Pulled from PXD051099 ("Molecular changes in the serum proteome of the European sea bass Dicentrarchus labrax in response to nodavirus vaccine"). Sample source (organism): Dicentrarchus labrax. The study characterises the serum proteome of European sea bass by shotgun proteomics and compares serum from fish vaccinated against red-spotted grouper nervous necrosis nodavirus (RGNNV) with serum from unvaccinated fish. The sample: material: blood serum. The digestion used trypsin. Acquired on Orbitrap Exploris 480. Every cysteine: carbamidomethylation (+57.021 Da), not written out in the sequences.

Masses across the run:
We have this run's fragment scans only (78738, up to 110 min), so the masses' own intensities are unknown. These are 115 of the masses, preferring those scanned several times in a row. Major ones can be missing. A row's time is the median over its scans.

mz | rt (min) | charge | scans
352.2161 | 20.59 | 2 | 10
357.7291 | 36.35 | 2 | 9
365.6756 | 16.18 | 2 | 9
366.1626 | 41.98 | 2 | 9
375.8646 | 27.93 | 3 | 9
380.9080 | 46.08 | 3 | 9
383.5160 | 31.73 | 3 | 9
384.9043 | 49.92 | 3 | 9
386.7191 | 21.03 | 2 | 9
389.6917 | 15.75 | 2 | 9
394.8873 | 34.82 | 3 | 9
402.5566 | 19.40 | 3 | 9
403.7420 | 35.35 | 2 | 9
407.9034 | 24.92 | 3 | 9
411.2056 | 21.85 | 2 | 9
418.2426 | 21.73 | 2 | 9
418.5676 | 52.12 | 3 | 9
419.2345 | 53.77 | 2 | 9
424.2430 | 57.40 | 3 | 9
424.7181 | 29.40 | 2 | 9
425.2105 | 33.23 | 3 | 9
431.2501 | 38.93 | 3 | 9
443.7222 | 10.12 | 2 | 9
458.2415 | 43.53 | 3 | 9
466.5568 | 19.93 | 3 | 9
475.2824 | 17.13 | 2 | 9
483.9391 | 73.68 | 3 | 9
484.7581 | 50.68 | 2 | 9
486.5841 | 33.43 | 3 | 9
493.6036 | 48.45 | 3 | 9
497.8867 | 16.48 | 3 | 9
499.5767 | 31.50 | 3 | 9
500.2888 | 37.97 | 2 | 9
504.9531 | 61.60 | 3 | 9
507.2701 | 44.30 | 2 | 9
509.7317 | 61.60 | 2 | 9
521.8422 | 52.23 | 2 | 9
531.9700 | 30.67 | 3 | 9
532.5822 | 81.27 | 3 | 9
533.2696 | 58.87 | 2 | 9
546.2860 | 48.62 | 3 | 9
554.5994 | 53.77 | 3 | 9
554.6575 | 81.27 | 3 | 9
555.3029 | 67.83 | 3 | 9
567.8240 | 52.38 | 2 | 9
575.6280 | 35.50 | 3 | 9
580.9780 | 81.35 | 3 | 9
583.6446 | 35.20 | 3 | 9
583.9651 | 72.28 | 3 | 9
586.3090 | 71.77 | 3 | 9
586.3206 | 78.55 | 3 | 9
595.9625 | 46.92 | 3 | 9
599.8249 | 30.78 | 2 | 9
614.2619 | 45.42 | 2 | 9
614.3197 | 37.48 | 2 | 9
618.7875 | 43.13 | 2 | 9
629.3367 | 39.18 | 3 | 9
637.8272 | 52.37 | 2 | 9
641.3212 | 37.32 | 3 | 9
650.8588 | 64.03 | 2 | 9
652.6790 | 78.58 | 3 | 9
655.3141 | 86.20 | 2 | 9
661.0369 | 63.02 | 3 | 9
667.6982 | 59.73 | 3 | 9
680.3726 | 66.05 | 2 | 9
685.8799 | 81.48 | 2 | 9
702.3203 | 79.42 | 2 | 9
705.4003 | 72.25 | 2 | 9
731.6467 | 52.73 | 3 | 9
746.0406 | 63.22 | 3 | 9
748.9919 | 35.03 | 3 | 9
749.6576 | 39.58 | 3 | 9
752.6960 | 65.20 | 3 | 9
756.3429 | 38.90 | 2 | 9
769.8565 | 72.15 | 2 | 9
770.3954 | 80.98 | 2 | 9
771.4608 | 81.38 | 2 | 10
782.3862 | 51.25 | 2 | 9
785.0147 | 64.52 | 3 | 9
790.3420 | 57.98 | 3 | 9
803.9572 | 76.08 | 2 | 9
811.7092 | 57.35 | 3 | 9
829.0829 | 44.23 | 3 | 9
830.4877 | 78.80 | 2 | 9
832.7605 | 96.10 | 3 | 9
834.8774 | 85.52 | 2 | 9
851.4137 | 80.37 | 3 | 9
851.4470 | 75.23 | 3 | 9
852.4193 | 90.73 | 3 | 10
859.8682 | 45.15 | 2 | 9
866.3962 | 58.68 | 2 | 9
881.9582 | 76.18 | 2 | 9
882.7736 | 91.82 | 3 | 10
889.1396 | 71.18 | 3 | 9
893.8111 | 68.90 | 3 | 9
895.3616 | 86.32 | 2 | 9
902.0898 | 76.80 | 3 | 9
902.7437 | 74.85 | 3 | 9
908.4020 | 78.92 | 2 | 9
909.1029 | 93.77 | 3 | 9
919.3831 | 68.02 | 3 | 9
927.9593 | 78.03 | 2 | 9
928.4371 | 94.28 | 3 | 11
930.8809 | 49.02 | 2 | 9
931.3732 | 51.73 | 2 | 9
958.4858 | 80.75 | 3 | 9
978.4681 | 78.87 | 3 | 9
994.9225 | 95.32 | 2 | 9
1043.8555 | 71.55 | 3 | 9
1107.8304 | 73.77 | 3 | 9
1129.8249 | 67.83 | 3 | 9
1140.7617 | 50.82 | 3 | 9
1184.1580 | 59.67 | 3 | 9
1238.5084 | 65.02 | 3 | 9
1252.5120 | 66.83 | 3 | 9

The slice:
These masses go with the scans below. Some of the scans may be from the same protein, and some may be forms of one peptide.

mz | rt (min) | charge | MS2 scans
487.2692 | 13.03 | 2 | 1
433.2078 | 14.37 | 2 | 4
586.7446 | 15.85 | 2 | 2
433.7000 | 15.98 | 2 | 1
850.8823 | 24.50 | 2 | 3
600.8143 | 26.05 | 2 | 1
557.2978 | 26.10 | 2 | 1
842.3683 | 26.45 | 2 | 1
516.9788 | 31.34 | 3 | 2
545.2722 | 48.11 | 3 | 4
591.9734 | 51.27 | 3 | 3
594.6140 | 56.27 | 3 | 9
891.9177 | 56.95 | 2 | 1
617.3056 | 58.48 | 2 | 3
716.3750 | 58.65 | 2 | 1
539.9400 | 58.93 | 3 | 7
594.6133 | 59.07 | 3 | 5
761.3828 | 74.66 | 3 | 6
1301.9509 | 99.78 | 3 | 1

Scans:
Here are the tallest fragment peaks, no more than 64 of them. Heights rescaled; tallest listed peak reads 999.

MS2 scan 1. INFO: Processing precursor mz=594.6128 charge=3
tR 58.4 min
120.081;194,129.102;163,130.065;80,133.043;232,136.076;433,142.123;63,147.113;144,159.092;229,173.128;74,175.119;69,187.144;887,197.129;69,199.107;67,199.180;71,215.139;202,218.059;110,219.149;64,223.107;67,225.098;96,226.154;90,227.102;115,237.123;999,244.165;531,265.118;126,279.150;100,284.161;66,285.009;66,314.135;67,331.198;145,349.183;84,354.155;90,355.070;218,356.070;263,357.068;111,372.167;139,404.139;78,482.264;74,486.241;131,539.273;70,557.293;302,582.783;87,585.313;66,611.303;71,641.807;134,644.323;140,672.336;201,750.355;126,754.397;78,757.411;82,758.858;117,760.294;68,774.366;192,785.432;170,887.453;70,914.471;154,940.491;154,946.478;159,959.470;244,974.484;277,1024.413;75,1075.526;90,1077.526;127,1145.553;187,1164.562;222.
Fragment matches: {"133.043": "imm C(cam)", "136.076": "imm Y", "159.092": "imm W", "175.119": "y1", "187.144": "a2", "197.129": "b2-H2O", "215.139": "b2", "349.183": "y3", "404.139": "int. CGW", "486.241": "y4", "539.273": "y9++", "582.783": "y10++", "585.313": "y5", "672.336": "y6", "785.432": "y7", "914.471": "y8", "1077.526": "y9", "1164.562": "y10"}
Possible sequences:
1) TLCGWSYELSVHSSR (confidence 99%)
Source protein: EGF-like domain-containing protein (LOC127374539, A0A8C4H5Z3)
Further peaks fit a co-eluting peptide: TYFSHWSDLSPESPK (3+), giving y1 147.113, y2 244.165, b2 265.118, y3 331.198, y5 557.293, y6 644.323, y7 757.411, y9 959.470, b8 1024.413, y10 1145.553

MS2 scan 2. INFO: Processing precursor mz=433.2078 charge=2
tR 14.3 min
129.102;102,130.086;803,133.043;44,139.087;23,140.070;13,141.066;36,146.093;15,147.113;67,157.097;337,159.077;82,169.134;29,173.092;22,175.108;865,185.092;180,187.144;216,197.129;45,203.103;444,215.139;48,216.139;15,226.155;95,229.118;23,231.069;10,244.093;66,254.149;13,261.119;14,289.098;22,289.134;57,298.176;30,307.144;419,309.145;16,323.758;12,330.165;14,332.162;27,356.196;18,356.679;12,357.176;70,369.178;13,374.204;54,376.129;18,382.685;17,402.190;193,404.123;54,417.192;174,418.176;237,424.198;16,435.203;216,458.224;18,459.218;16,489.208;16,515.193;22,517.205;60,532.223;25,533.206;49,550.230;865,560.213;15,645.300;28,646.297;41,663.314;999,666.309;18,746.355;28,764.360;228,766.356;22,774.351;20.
Fragment matches: {"129.102": "y1-H2O", "130.086": "y1-NH3", "133.043": "imm C(cam)", "147.113": "y1", "175.108": "a2", "185.092": "b2-H2O", "187.144": "int. TI-CO", "197.129": "int. TI-H2O", "203.103": "b2", "215.139": "int. TI", "229.118": "int. ID", "244.093": "int. DQ", "289.098": "int. QC", "289.134": "y2-H2O", "298.176": "b3-H2O", "307.144": "y2", "330.165": "int. TID", "332.162": "y5++", "357.176": "int. IDQ", "382.685": "y6++", "404.123": "int. DQC", "417.192": "y3-H2O", "418.176": "y3-NH3", "435.203": "y3", "458.224": "int. TIDQ", "517.205": "int. IDQC", "532.223": "y4-H2O", "533.206": "y4-NH3", "550.230": "y4", "645.300": "y5-H2O", "663.314": "y5", "746.355": "y6-H2O", "764.360": "y6"}
Possible sequences:
1) TTIDQCK (confidence 99%)
Source protein: EGF-like domain-containing protein (LOC127374539, A0A8C4H5Z3)

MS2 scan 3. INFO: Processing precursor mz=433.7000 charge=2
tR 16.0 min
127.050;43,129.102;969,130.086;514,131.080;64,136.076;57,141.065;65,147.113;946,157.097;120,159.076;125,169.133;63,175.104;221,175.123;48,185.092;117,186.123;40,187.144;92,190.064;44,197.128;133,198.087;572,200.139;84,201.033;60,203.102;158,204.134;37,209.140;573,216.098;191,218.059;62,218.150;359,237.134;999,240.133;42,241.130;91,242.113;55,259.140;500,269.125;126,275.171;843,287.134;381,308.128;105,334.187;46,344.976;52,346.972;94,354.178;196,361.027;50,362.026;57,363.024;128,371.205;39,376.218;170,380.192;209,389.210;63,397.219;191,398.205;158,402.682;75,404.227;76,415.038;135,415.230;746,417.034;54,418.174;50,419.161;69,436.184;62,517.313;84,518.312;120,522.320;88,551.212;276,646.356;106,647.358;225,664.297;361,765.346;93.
Compared with scan 2, this peptide measures about 0.98 Da heavier. The peaks in common include scan 2's b2 and y1. Moved by the same mass: that scan's y3 to 436.184, y4 to 551.212, y5 to 664.297, y6 to 765.346.
Fragment matches: {"129.102": "y1-H2O", "130.086": "y1-NH3", "147.113": "y1", "175.104": "a2", "185.092": "b2-H2O", "203.102": "b2", "418.174": "y3-H2O", "419.161": "y3-NH3", "436.184": "y3", "551.212": "y4", "664.297": "y5", "765.346": "y6"}
Possible sequences:
1) TTIDQ[Deamidated]CK (confidence 99%)
Source protein: EGF-like domain-containing protein (LOC127374539, A0A8C4H5Z3)

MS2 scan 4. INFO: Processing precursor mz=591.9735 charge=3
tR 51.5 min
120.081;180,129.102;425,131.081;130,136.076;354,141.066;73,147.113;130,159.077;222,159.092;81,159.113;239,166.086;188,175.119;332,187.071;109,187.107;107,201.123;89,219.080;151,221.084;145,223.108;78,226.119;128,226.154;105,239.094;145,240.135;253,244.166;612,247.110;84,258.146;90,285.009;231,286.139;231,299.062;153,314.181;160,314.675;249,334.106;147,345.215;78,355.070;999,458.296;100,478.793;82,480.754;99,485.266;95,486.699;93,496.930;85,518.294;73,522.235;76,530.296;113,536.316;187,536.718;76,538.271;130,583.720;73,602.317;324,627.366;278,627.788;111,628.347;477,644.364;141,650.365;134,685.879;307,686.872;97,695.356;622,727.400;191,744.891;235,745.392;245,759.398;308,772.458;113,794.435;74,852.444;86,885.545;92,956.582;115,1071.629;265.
Fragment matches: {"159.077": "a2", "159.092": "imm W", "175.119": "y1", "187.071": "b2", "258.146": "a3", "286.139": "b3", "480.754": "y8++", "496.930": "y12+++", "538.271": "y9++", "602.317": "y10++", "695.356": "y11++", "744.891": "y12++", "745.392": "y12++ 13C"}
Possible sequences:
1) ADVVWKDEIMNAARR (confidence 99%)
Source protein: EGF-like domain-containing protein (LOC127374539, A0A8C4H5Z3)
Further peaks fit a co-eluting peptide: ASVM[Oxidation]ADIDALKADITPK (3+), giving y1 147.113, y2 244.166, y3 345.215, y4 458.296, y6 644.364, y7 772.458, y8 885.545, y9 956.582

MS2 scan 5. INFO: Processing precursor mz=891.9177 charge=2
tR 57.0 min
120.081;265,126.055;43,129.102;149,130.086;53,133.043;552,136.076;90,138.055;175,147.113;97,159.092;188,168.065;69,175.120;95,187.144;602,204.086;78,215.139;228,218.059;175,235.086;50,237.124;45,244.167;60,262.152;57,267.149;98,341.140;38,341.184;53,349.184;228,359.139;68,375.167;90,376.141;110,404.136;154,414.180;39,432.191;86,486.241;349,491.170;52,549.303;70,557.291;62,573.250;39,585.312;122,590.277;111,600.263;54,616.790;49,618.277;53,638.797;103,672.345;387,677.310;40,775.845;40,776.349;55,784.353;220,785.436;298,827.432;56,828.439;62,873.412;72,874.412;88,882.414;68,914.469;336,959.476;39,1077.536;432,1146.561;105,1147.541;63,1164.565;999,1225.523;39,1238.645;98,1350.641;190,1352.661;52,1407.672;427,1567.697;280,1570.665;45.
Fragment matches: {"133.043": "imm C(cam)", "136.076": "imm Y", "159.092": "imm W", "175.120": "y1", "187.144": "a2", "215.139": "b2", "218.059": "int. CG", "262.152": "y2", "349.184": "y3", "375.167": "b3", "414.180": "b4-H2O", "432.191": "b4", "486.241": "y4", "491.170": "int. CGWS", "585.312": "y5", "590.277": "a5", "600.263": "b5-H2O", "618.277": "b5", "672.345": "y6", "775.845": "y13-NH3++", "776.349": "y13-NH3++ 13C", "784.353": "y13++", "785.436": "y7", "882.414": "p-H2O++", "914.469": "y8", "1077.536": "y9", "1146.561": "y10-H2O", "1147.541": "y10-NH3", "1164.565": "y10", "1350.641": "y11", "1407.672": "y12", "1567.697": "y13"}
Possible sequences:
1) TLCGWSYELSVHSSR isolated at M+1 (confidence 99%)
Source protein: EGF-like domain-containing protein (LOC127374539, A0A8C4H5Z3)

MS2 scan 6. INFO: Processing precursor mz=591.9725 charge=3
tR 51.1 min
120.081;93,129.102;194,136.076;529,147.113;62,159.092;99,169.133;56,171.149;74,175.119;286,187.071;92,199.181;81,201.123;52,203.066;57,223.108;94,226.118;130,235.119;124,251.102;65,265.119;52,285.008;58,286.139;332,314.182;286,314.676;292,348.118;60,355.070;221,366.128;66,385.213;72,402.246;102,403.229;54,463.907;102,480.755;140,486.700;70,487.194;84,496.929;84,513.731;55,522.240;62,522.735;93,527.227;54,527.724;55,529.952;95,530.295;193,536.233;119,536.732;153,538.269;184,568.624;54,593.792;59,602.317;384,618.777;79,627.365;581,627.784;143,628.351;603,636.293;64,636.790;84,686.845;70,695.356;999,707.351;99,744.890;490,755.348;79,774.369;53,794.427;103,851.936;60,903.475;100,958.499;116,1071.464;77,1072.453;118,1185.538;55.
Same precursor as scan 4 and at about the same time. Recurring here: that scan's b3, y1, y8++, y9++, y10++, y11++, y12++ and y12+++.
Fragment matches: {"159.092": "imm W", "175.119": "y1", "187.071": "b2", "286.139": "b3", "480.755": "y8++", "496.929": "y12+++", "529.952": "y13+++", "538.269": "y9++", "602.317": "y10++", "695.356": "y11++", "744.890": "y12++", "794.427": "y13++", "851.936": "y14++"}
Possible sequences:
1) ADVVWKDEIMNAARR (confidence 99%)
Source protein: EGF-like domain-containing protein (LOC127374539, A0A8C4H5Z3)

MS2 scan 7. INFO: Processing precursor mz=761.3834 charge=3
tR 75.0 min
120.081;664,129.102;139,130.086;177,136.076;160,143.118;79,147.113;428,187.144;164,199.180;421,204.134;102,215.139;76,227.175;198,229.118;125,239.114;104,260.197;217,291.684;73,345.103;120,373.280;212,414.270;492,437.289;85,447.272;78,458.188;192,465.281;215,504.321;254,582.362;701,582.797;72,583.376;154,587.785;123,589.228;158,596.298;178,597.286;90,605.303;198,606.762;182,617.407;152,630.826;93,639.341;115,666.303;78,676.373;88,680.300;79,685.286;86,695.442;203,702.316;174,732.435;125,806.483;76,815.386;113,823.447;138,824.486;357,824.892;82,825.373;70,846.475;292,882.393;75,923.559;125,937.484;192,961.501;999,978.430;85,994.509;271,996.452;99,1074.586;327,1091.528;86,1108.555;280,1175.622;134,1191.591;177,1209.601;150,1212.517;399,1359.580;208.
Fragment matches: {"120.081": "imm F", "129.102": "y1-H2O", "130.086": "y1-NH3", "136.076": "imm Y", "143.118": "a2", "147.113": "y1", "204.134": "y2", "291.684": "y6++", "414.270": "y4", "582.362": "y6", "606.762": "b11++", "680.300": "b12++", "695.442": "y7", "806.483": "y8-H2O", "824.486": "y8", "923.559": "y9", "978.430": "b9-H2O", "996.452": "b9", "1212.517": "b11", "1359.580": "b12"}
Possible sequences:
1) VAYSHSTSYTDFVELPAPLGK (confidence 90%)
Source protein: EGF-like domain-containing protein (LOC127374539, A0A8C4H5Z3)
Further peaks fit a co-eluting peptide: IITHPNFNGNTLDNDIMLIK (3+), giving b2 227.175, y2 260.197, y3 373.280, b4 465.281, y4 504.321, y5 617.407, b6 676.373, y6 732.435, b7 823.447, y7 846.475, b8 937.484, y8 961.501, b9 994.509, y9 1074.586, b10 1108.555, b11 1209.601

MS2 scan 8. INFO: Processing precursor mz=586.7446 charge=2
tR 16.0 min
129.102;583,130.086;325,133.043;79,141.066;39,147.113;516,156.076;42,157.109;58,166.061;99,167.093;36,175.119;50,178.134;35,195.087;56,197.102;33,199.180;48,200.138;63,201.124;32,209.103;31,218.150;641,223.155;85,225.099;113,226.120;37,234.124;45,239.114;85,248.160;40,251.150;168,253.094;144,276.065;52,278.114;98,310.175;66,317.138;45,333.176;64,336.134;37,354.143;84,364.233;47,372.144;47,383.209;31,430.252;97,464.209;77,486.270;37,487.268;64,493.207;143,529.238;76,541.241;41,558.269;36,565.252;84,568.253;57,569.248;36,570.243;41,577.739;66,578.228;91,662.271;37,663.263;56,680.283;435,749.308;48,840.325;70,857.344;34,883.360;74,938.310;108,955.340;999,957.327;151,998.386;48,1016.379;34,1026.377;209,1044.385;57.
Fragment matches: {"129.102": "y1-H2O", "130.086": "y1-NH3", "133.043": "imm C(cam)", "147.113": "y1", "200.138": "y2-H2O", "201.124": "y2-NH3", "218.150": "y2", "276.065": "int. N[Deamidated]C", "317.138": "b2", "333.176": "y3", "464.209": "b3", "493.207": "y4", "565.252": "b4", "577.739": "p-H2O++", "578.228": "p-NH3++", "662.271": "b5-H2O", "680.283": "b5", "938.310": "b7-NH3", "955.340": "b7", "998.386": "a8", "1016.379": "y8", "1026.377": "b8"}
Possible sequences:
1) RCFTN[Deamidated]CDAK (confidence 99%)
Source protein: EGF-like domain-containing protein (LOC127374539, A0A8C4H5Z3)

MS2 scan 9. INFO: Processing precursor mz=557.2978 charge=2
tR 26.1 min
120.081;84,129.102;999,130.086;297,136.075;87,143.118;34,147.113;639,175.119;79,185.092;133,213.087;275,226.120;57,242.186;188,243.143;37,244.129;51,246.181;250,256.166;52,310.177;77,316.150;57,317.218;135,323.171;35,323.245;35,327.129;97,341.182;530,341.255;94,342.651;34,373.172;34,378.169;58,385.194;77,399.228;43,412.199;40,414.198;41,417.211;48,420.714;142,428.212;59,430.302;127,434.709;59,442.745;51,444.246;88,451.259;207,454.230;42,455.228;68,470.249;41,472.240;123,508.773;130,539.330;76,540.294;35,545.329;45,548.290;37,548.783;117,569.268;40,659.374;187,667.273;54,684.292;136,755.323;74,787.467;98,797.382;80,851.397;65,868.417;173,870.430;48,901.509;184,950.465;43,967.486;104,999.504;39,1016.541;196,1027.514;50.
Fragment matches: {"129.102": "y1-H2O", "130.086": "y1-NH3", "147.113": "y1", "185.092": "a2", "213.087": "b2", "246.181": "y2", "317.218": "y3", "327.129": "b3", "342.651": "b6++", "414.198": "int. NDIA", "430.302": "y4", "434.709": "b8++", "442.745": "y8-NH3++", "451.259": "y8++", "455.228": "b4", "508.773": "y9++", "545.329": "y5", "548.290": "p-H2O++", "548.783": "p-NH3++", "569.268": "b5", "659.374": "y6", "667.273": "b6-NH3", "684.292": "b6", "787.467": "y7", "797.382": "b7", "851.397": "b8-NH3", "868.417": "b8", "901.509": "y8", "950.465": "b9-NH3", "967.486": "b9", "999.504": "y9-NH3", "1016.541": "y9"}
Possible sequences:
1) PDNKNDIAVK (confidence 99%)
Source protein: EGF-like domain-containing protein (LOC127374539, A0A8C4H5Z3)

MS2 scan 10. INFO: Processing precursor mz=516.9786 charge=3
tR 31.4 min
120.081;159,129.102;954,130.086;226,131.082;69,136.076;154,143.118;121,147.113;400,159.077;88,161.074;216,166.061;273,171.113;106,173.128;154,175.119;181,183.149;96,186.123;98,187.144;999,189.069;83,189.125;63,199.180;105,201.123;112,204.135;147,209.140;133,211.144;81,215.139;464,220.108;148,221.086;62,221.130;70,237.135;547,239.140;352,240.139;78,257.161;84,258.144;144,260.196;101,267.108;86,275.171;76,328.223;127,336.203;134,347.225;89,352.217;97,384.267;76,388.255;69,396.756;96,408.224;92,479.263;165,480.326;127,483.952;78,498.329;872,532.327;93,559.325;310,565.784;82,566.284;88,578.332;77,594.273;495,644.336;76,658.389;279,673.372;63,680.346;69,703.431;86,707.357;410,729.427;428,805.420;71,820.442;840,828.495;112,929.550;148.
Fragment matches: {"129.102": "y1-H2O", "130.086": "y1-NH3", "147.113": "y1", "209.140": "a2", "237.135": "b2", "257.161": "y2-H2O", "258.144": "y2-NH3", "275.171": "y2", "336.203": "b3", "352.217": "b7-H2O++", "388.255": "y3", "559.325": "y5", "658.389": "y6", "703.431": "b7-H2O", "729.427": "y7", "828.495": "y8", "929.550": "y9"}
Possible sequences:
1) VHVGKVTVAVGNIQK (confidence 99%)
Source protein: EGF-like domain-containing protein (LOC127374539, A0A8C4H5Z3)

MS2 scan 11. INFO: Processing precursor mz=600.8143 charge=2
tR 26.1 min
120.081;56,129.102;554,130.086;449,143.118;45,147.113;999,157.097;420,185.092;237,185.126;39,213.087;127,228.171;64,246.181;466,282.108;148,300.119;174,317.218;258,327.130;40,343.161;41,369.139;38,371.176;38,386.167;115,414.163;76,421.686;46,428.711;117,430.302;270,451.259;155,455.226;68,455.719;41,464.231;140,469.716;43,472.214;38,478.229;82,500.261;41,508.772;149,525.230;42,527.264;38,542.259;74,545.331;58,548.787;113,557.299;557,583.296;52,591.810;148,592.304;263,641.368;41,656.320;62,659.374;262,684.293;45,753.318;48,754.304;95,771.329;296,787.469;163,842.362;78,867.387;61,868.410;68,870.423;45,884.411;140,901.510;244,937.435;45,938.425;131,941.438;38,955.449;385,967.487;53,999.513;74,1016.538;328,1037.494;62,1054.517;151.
Compared with scan 9, this peptide measures about 87.03 Da heavier. The peaks in common include that scan's y4, y5, y6, y7, y8, y8++, y9 and y9++. Moved by the same mass, divided by the ion's charge: scan 9's b2 to 300.119 (b3 here), b3 to 414.163 (b4 here), b4 to 542.259 (b5 here), b6 to 771.329 (b7 here), b6++ to 386.167 (b7++ here).
Fragment matches: {"129.102": "y1-H2O", "130.086": "y1-NH3", "147.113": "y1", "157.097": "a2", "185.092": "b2", "213.087": "int. PD", "228.171": "y2-H2O", "246.181": "y2", "282.108": "b3-H2O", "300.119": "b3", "317.218": "y3", "327.130": "int. PDN", "343.161": "int. NDI", "386.167": "b7++", "414.163": "b4", "430.302": "y4", "451.259": "y8++", "455.226": "int. PDNK", "469.716": "b9-NH3++", "472.214": "int. DNKN", "478.229": "b9++", "500.261": "y9-NH3++", "508.772": "y9++", "525.230": "b5-NH3", "542.259": "b5", "545.331": "y5", "548.787": "y10-NH3++", "557.299": "y10++", "591.810": "p-H2O++", "592.304": "p-NH3++", "641.368": "y6-H2O", "659.374": "y6", "684.293": "int. PDNKND", "753.318": "b7-H2O", "754.304": "b7-NH3", "771.329": "b7", "787.469": "y7", "867.387": "b8-NH3", "884.411": "b8", "901.510": "y8", "937.435": "b9-H2O", "938.425": "b9-NH3", "955.449": "b9", "999.513": "y9-NH3", "1016.538": "y9", "1037.494": "b10-NH3", "1054.517": "b10"}
Possible sequences:
1) SPDNKNDIAVK (confidence 99%)
Source protein: EGF-like domain-containing protein (LOC127374539, A0A8C4H5Z3)

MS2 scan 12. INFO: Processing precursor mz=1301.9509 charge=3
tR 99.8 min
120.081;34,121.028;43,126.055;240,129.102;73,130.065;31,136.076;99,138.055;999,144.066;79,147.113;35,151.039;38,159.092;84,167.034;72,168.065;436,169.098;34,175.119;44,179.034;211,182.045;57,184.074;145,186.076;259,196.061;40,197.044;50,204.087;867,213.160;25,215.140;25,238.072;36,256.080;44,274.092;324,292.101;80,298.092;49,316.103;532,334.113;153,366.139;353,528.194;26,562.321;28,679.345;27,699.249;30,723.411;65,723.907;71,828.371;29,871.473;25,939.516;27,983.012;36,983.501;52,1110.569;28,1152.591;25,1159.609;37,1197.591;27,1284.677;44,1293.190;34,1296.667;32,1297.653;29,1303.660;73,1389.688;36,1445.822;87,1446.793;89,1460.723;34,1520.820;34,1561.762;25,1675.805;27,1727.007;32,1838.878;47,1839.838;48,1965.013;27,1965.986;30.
Fragment matches: {"129.102": "y1-H2O", "136.076": "imm Y", "147.113": "y1", "159.092": "imm W", "562.321": "y5", "828.371": "b12++", "939.516": "y8", "1159.609": "y10", "1389.688": "y12", "1460.723": "y13", "1561.762": "y14", "1675.805": "y15", "1838.878": "y16"}
Possible sequences:
1) QELDNKYDWYNWVVLVYNTADDGYYTLNSLTK (confidence 90%)
Source protein: EGF-like domain-containing protein (LOC127374539, A0A8C4H5Z3)

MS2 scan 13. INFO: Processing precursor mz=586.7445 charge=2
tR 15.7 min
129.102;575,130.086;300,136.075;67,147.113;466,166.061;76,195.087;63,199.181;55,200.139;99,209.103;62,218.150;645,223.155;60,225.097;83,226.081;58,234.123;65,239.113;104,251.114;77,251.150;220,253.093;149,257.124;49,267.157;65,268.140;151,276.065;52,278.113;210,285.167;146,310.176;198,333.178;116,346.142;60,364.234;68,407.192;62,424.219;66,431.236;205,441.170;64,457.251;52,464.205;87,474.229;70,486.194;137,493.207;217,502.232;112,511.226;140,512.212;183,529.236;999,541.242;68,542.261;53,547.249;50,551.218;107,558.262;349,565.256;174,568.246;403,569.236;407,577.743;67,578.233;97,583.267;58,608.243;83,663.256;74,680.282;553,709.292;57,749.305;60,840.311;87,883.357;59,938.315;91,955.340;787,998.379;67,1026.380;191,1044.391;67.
Same precursor as scan 8 and at about the same time. Shared peaks include that scan's b4, b5, b7, b8, y1, y2, y3 and y4.
Fragment matches: {"129.102": "y1-H2O", "130.086": "y1-NH3", "147.113": "y1", "200.139": "y2-H2O", "218.150": "y2", "333.178": "y3", "346.142": "y6-H2O++", "464.205": "b3", "493.207": "y4", "547.249": "b4-H2O", "565.256": "b4", "577.743": "p-H2O++", "578.233": "p-NH3++", "608.243": "y5", "663.256": "b5-NH3", "680.282": "b5", "709.292": "y6", "840.311": "b6", "938.315": "b7-NH3", "955.340": "b7", "998.379": "y8-H2O", "1026.380": "b8"}
Possible sequences:
1) RCFTN[Deamidated]CDAK (confidence 99%)
Source protein: EGF-like domain-containing protein (LOC127374539, A0A8C4H5Z3)

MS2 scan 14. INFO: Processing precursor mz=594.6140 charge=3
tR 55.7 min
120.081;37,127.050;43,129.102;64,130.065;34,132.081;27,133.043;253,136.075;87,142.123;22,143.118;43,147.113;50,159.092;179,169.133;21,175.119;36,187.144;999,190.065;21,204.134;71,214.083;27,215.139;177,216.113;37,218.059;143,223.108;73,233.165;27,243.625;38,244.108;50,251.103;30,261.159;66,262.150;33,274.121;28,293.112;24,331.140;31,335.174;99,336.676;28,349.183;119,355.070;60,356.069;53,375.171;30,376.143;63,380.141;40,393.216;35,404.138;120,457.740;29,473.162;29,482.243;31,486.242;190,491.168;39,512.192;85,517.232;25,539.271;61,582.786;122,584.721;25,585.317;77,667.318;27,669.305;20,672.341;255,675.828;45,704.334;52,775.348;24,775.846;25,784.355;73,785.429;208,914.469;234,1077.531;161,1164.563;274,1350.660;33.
Same precursor as scan 1, but 3 min earlier. Shared peaks include scan 1's y5, y6, y7, y8, y9, y9++, y10 and y10++.
Fragment matches: {"133.043": "imm C(cam)", "136.075": "imm Y", "159.092": "imm W", "175.119": "y1", "187.144": "a2", "190.065": "int. CG-CO", "215.139": "b2", "216.113": "int. GW-CO", "218.059": "int. CG", "223.108": "int. SY-CO", "243.625": "y4++", "244.108": "int. GW", "251.103": "int. SY", "262.150": "y2", "274.121": "int. LC", "293.112": "int. YE", "331.140": "int. GWS", "336.676": "y6++", "349.183": "y3", "375.171": "b3", "393.216": "y7++", "404.138": "int. CGW", "457.740": "y8++", "486.242": "y4", "491.168": "int. CGWS", "539.271": "y9++", "582.786": "y10++", "585.317": "y5", "667.318": "y11-NH3++", "672.341": "y6", "675.828": "y11++", "704.334": "y12++", "775.348": "y13-H2O++", "775.846": "y13-NH3++", "784.355": "y13++", "785.429": "y7", "914.469": "y8", "1077.531": "y9", "1164.563": "y10", "1350.660": "y11"}
Possible sequences:
1) TLCGWSYELSVHSSR (confidence 99%)
Source protein: EGF-like domain-containing protein (LOC127374539, A0A8C4H5Z3)

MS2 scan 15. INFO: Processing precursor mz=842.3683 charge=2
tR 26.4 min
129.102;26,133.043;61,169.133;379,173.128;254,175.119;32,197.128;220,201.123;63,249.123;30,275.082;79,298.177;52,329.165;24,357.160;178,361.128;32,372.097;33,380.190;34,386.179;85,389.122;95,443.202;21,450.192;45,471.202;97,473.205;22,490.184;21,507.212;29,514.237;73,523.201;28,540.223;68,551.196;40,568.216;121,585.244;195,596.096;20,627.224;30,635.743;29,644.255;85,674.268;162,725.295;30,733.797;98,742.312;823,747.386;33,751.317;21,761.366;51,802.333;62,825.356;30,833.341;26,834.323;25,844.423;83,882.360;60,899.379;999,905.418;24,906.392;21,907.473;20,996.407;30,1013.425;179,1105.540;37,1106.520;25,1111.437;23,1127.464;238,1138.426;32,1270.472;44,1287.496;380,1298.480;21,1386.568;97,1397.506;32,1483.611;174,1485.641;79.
Fragment matches: {"133.043": "imm C(cam)", "169.133": "int. PV-CO", "173.128": "a2", "175.119": "y1", "197.128": "int. PV", "201.123": "b2", "275.082": "int. CN", "298.177": "b3", "357.160": "int. PVC", "386.179": "y4", "389.122": "int. CNN", "450.192": "y8++", "471.202": "int. PVCN", "507.212": "y9++", "514.237": "y5", "585.244": "int. PVCNN", "635.743": "y11-NH3++", "644.255": "y11++", "674.268": "y6", "733.797": "y13-NH3++", "742.312": "y13++", "802.333": "y7", "882.360": "y8-NH3", "899.379": "y8", "1013.425": "y9", "1127.464": "y10", "1270.472": "y11-NH3", "1287.496": "y11", "1386.568": "y12", "1483.611": "y13"}
Possible sequences:
1) SIPVCNNPQCQN[Ammonia-loss]GGR (confidence 65%)
2) SIPVCNNPQCQ[Ammonia-loss]NGGR (confidence 10%)
Too few site-determining ions to place the modification firmly.
Source protein: EGF-like domain-containing protein (LOC127374539, A0A8C4H5Z3), if the peptide is right

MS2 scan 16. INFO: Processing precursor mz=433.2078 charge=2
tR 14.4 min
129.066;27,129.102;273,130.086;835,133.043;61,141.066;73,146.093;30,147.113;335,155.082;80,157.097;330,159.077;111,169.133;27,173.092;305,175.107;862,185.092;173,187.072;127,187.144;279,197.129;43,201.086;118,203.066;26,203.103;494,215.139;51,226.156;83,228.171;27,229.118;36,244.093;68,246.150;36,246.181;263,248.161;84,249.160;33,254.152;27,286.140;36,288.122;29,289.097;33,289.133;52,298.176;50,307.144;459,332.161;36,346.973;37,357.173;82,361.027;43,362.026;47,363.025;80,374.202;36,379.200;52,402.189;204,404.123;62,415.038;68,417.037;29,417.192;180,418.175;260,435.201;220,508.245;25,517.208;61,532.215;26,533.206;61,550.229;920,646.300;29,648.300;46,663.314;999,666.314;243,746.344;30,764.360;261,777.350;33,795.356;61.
Same precursor as scan 2 and at about the same time. Recurring here: scan 2's b2, y1, y2, y3, y4, y5, y5++ and y6.
Fragment matches: {"129.102": "y1-H2O", "130.086": "y1-NH3", "133.043": "imm C(cam)", "147.113": "y1", "175.107": "a2", "185.092": "b2-H2O", "187.144": "int. TI-CO", "197.129": "int. TI-H2O", "203.103": "b2", "215.139": "int. TI", "229.118": "int. ID", "244.093": "int. DQ", "289.097": "int. QC", "289.133": "y2-H2O", "298.176": "b3-H2O", "307.144": "y2", "332.161": "y5++", "404.123": "int. DQC", "417.192": "y3-H2O", "418.175": "y3-NH3", "435.201": "y3", "517.208": "int. IDQC", "532.215": "y4-H2O", "533.206": "y4-NH3", "550.229": "y4", "663.314": "y5", "746.344": "y6-H2O", "764.360": "y6"}
Possible sequences:
1) TTIDQCK (confidence 99%)
Source protein: EGF-like domain-containing protein (LOC127374539, A0A8C4H5Z3)
Further peaks fit a co-eluting peptide: AEGTEMTK (2+), giving b2 201.086, y2 248.161, y3 379.200, y4 508.245, y6 666.314, y7 795.356

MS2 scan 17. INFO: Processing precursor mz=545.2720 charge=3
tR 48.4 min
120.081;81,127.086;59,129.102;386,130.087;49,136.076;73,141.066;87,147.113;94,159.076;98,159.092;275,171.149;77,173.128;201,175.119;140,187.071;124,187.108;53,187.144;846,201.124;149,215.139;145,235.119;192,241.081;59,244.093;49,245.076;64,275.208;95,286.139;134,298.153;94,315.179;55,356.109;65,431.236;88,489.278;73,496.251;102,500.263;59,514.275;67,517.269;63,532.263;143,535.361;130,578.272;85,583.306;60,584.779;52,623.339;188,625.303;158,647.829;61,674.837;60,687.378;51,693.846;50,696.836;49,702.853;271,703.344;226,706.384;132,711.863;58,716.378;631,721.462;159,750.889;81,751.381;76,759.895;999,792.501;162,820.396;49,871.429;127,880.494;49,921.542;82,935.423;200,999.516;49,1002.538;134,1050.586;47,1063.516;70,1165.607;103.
Compared with scan 6, this peptide measures about 140.10 Da lighter. The peaks in common include that scan's b2, b3 and y1. Moved by the same mass, divided by the ion's charge: scan 6's y10++ to 532.263 (y9++ here), y11++ to 625.303 (y10++ here), y12++ to 674.837 (y11++ here).
Fragment matches: {"159.076": "a2", "159.092": "imm W", "175.119": "y1", "187.071": "b2", "286.139": "b3", "431.236": "y4", "500.263": "y9-CH4SO++", "514.275": "y5-CH4SO", "532.263": "y9++", "578.272": "y5", "625.303": "y10++", "674.837": "y11++", "820.396": "y7", "871.429": "y8-CH4SO", "935.423": "y8", "999.516": "y9-CH4SO", "1063.516": "y9"}
Possible sequences:
1) ADVVWKDEIM[Oxidation]NAAR (confidence 99%)
Source protein: EGF-like domain-containing protein (LOC127374539, A0A8C4H5Z3)

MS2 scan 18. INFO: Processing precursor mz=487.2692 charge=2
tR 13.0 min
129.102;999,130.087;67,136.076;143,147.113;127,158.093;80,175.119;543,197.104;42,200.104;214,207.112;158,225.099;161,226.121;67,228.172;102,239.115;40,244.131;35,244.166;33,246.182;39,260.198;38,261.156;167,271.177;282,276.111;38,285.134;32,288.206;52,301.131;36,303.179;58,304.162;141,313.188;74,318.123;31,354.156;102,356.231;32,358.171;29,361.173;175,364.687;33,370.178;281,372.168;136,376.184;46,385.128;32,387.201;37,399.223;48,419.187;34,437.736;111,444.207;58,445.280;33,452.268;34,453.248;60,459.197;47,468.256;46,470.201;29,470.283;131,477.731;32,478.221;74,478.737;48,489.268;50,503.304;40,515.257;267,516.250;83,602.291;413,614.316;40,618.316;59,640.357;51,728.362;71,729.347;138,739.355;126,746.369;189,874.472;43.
Fragment matches: {"129.102": "y1-H2O", "130.087": "y1-NH3", "147.113": "y1", "228.172": "b2", "244.131": "y2-NH3", "261.156": "y2", "356.231": "b3", "358.171": "y3-H2O", "364.687": "y6-H2O++", "376.184": "y3", "437.736": "y7++", "489.268": "y4", "618.316": "y5", "728.362": "y6-H2O", "729.347": "y6-NH3", "746.369": "y6", "874.472": "y7"}
Possible sequences:
1) VKQELDNK (confidence 99%)
Source protein: EGF-like domain-containing protein (LOC127374539, A0A8C4H5Z3)
Further peaks fit a co-eluting peptide: AYHSPNER (2+), giving y1 175.119, y2 304.162, b3 372.168, b4 459.197, y4 515.257, y5 602.291, y6 739.355

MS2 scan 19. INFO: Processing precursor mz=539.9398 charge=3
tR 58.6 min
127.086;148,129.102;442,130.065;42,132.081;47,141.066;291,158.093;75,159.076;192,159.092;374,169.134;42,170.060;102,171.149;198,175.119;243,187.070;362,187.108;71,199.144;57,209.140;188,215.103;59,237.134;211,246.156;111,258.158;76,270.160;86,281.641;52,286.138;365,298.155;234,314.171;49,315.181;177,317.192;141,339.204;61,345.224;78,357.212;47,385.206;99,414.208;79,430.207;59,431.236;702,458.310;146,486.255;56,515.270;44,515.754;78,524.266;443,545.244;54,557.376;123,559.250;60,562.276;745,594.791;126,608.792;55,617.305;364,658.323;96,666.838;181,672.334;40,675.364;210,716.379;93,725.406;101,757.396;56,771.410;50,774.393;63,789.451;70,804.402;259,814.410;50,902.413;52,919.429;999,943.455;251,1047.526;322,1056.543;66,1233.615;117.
Against scan 17, the neutral mass is about 16.00 Da lighter. The peaks in common include scan 17's b2, b3, y1 and y4. Moved by the same mass, divided by the ion's charge: that scan's y5 to 562.276, y7 to 804.402, y8 to 919.429, y9 to 1047.526, y9++ to 524.266.
Fragment matches: {"158.093": "y1-NH3", "159.076": "a2", "159.092": "imm W", "171.149": "int. VV-CO", "175.119": "y1", "187.070": "b2", "187.108": "int. DV-CO", "199.144": "int. VV", "215.103": "int. DV", "246.156": "y2", "281.641": "y5++", "286.138": "b3", "314.171": "int. DVV", "315.181": "int. WK", "317.192": "y3", "357.212": "a4", "385.206": "b4", "414.208": "y4-NH3", "430.207": "int. WKD", "431.236": "y4", "486.255": "int. KDEI", "515.754": "y9-NH3++", "524.266": "y9++", "545.244": "y5-NH3", "559.250": "int. WKDE", "562.276": "y5", "608.792": "y10-NH3++", "617.305": "y10++", "666.838": "y11++", "675.364": "y6", "716.379": "y12++", "804.402": "y7", "814.410": "b7", "902.413": "y8-NH3", "919.429": "y8", "943.455": "b8", "1047.526": "y9", "1056.543": "b9", "1233.615": "y10"}
Possible sequences:
1) ADVVWKDEIMNAAR (confidence 99%)
Source protein: EGF-like domain-containing protein (LOC127374539, A0A8C4H5Z3)

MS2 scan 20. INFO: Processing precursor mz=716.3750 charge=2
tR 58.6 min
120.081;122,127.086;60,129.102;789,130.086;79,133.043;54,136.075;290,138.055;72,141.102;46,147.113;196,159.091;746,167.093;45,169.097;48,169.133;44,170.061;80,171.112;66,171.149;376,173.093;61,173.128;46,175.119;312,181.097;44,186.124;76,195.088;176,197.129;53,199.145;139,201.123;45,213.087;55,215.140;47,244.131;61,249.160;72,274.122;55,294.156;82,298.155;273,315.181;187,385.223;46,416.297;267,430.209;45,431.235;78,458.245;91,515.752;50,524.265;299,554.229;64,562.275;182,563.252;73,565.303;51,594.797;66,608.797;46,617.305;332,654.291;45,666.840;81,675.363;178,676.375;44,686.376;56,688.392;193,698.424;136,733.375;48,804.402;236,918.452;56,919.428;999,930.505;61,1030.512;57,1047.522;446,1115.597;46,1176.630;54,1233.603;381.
Relative to scan 19, the neutral mass is about 186.06 Da lighter. Recurring here: scan 19's y6, y7, y8, y9, y9++, y10, y10++ and y11++. Shifted by that mass: that scan's b4 to 199.145 (b2 here).
Fragment matches: {"159.091": "imm W", "171.149": "a2", "175.119": "y1", "199.145": "b2", "244.131": "int. KD", "315.181": "int. WK", "385.223": "b3", "430.209": "int. WKD", "431.235": "y4", "515.752": "y9-NH3++", "524.265": "y9++", "562.275": "y5", "608.797": "y10-NH3++", "617.305": "y10++", "666.840": "y11++", "675.363": "y6", "804.402": "y7", "919.428": "y8", "1047.522": "y9", "1233.603": "y10"}
Possible sequences:
1) VVWKDEIMNAAR (confidence 99%)
Source protein: EGF-like domain-containing protein (LOC127374539, A0A8C4H5Z3)

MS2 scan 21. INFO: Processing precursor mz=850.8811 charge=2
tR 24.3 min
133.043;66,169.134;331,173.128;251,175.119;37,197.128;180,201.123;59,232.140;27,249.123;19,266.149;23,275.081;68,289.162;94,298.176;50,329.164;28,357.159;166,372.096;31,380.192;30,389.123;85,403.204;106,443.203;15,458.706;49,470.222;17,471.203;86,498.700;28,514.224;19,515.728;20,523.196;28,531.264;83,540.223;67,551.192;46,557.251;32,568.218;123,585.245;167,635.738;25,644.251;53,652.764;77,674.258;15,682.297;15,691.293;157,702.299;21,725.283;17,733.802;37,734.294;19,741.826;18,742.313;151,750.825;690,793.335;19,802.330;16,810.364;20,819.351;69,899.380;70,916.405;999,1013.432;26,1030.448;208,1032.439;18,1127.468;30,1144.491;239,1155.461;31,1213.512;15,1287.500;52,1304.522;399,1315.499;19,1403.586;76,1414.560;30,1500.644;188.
Fragment matches: {"133.043": "imm C(cam)", "169.134": "int. PV-CO", "173.128": "a2", "175.119": "y1", "197.128": "int. PV", "201.123": "b2", "232.140": "y2", "275.081": "int. CN", "289.162": "y3", "298.176": "b3", "357.159": "int. PVC", "389.123": "int. CNN", "403.204": "y4", "458.706": "y8++", "471.203": "int. PVCN", "515.728": "y9++", "531.264": "y5", "585.245": "int. PVCNN", "644.251": "y11-NH3++", "652.764": "y11++", "682.297": "int. PVCNNP", "691.293": "y6", "702.299": "y12++", "742.313": "y13-NH3++", "750.825": "y13++", "802.330": "y7-NH3", "819.351": "y7", "899.380": "y8-NH3", "916.405": "y8", "1030.448": "y9", "1127.468": "y10-NH3", "1144.491": "y10", "1287.500": "y11-NH3", "1304.522": "y11", "1403.586": "y12", "1500.644": "y13"}
Possible sequences:
1) SIPVCNNPQCQNGGR (confidence 99%)
Source protein: EGF-like domain-containing protein (LOC127374539, A0A8C4H5Z3)

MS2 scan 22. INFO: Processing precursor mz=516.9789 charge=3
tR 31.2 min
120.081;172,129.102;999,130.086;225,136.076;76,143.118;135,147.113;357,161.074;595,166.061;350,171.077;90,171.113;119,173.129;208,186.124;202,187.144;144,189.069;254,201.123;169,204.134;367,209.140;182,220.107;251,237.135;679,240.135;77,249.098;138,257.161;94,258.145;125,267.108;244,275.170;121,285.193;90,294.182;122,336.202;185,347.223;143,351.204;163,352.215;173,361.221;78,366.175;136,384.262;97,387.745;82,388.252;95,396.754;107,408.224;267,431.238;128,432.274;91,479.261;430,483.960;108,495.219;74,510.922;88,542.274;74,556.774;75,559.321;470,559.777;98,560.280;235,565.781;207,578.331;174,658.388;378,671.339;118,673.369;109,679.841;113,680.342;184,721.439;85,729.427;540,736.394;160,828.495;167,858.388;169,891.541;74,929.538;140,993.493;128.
Same precursor as scan 10 and at about the same time. The peaks in common include scan 10's y1, y2, y3, y5, y6, y7, y8 and y9.
Fragment matches: {"129.102": "y1-H2O", "130.086": "y1-NH3", "147.113": "y1", "209.140": "a2", "237.135": "b2", "257.161": "y2-H2O", "258.145": "y2-NH3", "275.170": "y2", "285.193": "int. VGK", "336.202": "b3", "352.215": "b7-H2O++", "361.221": "b7++", "384.262": "int. VGKV", "388.252": "y3", "483.960": "y14+++", "559.321": "y5", "658.388": "y6", "721.439": "b7", "729.427": "y7", "828.495": "y8", "891.541": "b9", "929.538": "y9"}
Possible sequences:
1) VHVGKVTVAVGNIQK (confidence 99%)
Source protein: EGF-like domain-containing protein (LOC127374539, A0A8C4H5Z3)
Further peaks fit a co-eluting peptide: GMVEHEQGTVAGFGK (3+), giving b2 189.069, y2 204.134, y3 351.204, y4 408.224, y5 479.261, y6 578.331, y8 736.394, y10 993.493

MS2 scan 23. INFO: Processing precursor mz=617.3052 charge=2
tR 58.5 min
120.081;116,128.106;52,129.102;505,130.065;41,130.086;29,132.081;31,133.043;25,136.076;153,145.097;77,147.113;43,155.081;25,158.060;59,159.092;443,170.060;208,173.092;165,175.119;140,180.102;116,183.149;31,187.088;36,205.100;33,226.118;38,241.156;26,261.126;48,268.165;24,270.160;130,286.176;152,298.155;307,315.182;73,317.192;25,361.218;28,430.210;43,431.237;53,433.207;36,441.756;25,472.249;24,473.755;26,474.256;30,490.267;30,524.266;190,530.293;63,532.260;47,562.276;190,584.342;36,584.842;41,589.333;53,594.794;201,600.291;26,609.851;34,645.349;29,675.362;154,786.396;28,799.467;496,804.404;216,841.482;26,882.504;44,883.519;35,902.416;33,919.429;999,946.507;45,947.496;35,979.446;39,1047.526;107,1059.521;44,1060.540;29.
Relative to scan 20, the neutral mass is about 198.14 Da lighter. Recurring here: scan 20's y1, y4, y5, y6, y7, y8, y9 and y9++.
Fragment matches: {"159.092": "imm W", "175.119": "y1", "298.155": "b2-NH3", "315.182": "b2", "317.192": "y3", "430.210": "b3", "431.237": "y4", "524.266": "y9++", "562.276": "y5", "675.362": "y6", "786.396": "y7-H2O", "804.404": "y7", "919.429": "y8", "1047.526": "y9"}
Possible sequences:
1) WKDEIMNAAR (confidence 99%)
Source protein: EGF-like domain-containing protein (LOC127374539, A0A8C4H5Z3)

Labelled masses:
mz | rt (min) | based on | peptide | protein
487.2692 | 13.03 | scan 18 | VKQELDNK | EGF-like domain-containing protein (A0A8C4H5Z3)
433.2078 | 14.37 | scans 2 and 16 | TTIDQCK | EGF-like domain-containing protein (A0A8C4H5Z3)
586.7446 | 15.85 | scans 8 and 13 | RCFTN[Deamidated]CDAK | EGF-like domain-containing protein (A0A8C4H5Z3)
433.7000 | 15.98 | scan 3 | TTIDQ[Deamidated]CK | EGF-like domain-containing protein (A0A8C4H5Z3)
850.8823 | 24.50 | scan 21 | SIPVCNNPQCQNGGR | EGF-like domain-containing protein (A0A8C4H5Z3)
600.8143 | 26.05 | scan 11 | SPDNKNDIAVK | EGF-like domain-containing protein (A0A8C4H5Z3)
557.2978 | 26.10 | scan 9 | PDNKNDIAVK | EGF-like domain-containing protein (A0A8C4H5Z3)
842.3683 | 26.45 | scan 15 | SIPVCNNPQCQN[Ammonia-loss]GGR (uncertain) | EGF-like domain-containing protein (A0A8C4H5Z3), if the peptide is right
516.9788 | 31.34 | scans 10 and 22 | VHVGKVTVAVGNIQK | EGF-like domain-containing protein (A0A8C4H5Z3)
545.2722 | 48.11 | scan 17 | ADVVWKDEIM[Oxidation]NAAR | EGF-like domain-containing protein (A0A8C4H5Z3)
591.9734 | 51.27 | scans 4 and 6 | ADVVWKDEIMNAARR | EGF-like domain-containing protein (A0A8C4H5Z3)
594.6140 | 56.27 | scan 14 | TLCGWSYELSVHSSR | EGF-like domain-containing protein (A0A8C4H5Z3)
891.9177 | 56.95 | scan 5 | TLCGWSYELSVHSSR isolated at M+1 | EGF-like domain-containing protein (A0A8C4H5Z3)
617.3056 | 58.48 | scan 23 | WKDEIMNAAR | EGF-like domain-containing protein (A0A8C4H5Z3)
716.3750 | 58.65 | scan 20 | VVWKDEIMNAAR | EGF-like domain-containing protein (A0A8C4H5Z3)
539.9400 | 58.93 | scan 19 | ADVVWKDEIMNAAR | EGF-like domain-containing protein (A0A8C4H5Z3)
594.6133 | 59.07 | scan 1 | TLCGWSYELSVHSSR | EGF-like domain-containing protein (A0A8C4H5Z3)
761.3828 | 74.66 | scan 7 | VAYSHSTSYTDFVELPAPLGK | EGF-like domain-containing protein (A0A8C4H5Z3)
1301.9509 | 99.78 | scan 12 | QELDNKYDWYNWVVLVYNTADDGYYTLNSLTK | EGF-like domain-containing protein (A0A8C4H5Z3)

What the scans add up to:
- Scans 1, 2, 3, 4, 5, 6, 7, 8, 9, 10, 11, 12, 13, 14, 16, 17, 18, 19, 20, 21, 22 and 23: 14 peptides of EGF-like domain-containing protein (LOC127374539, A0A8C4H5Z3). These scans cover residues 305-394 and 420-470 of its 540 residues. Scan 15 may belong here too.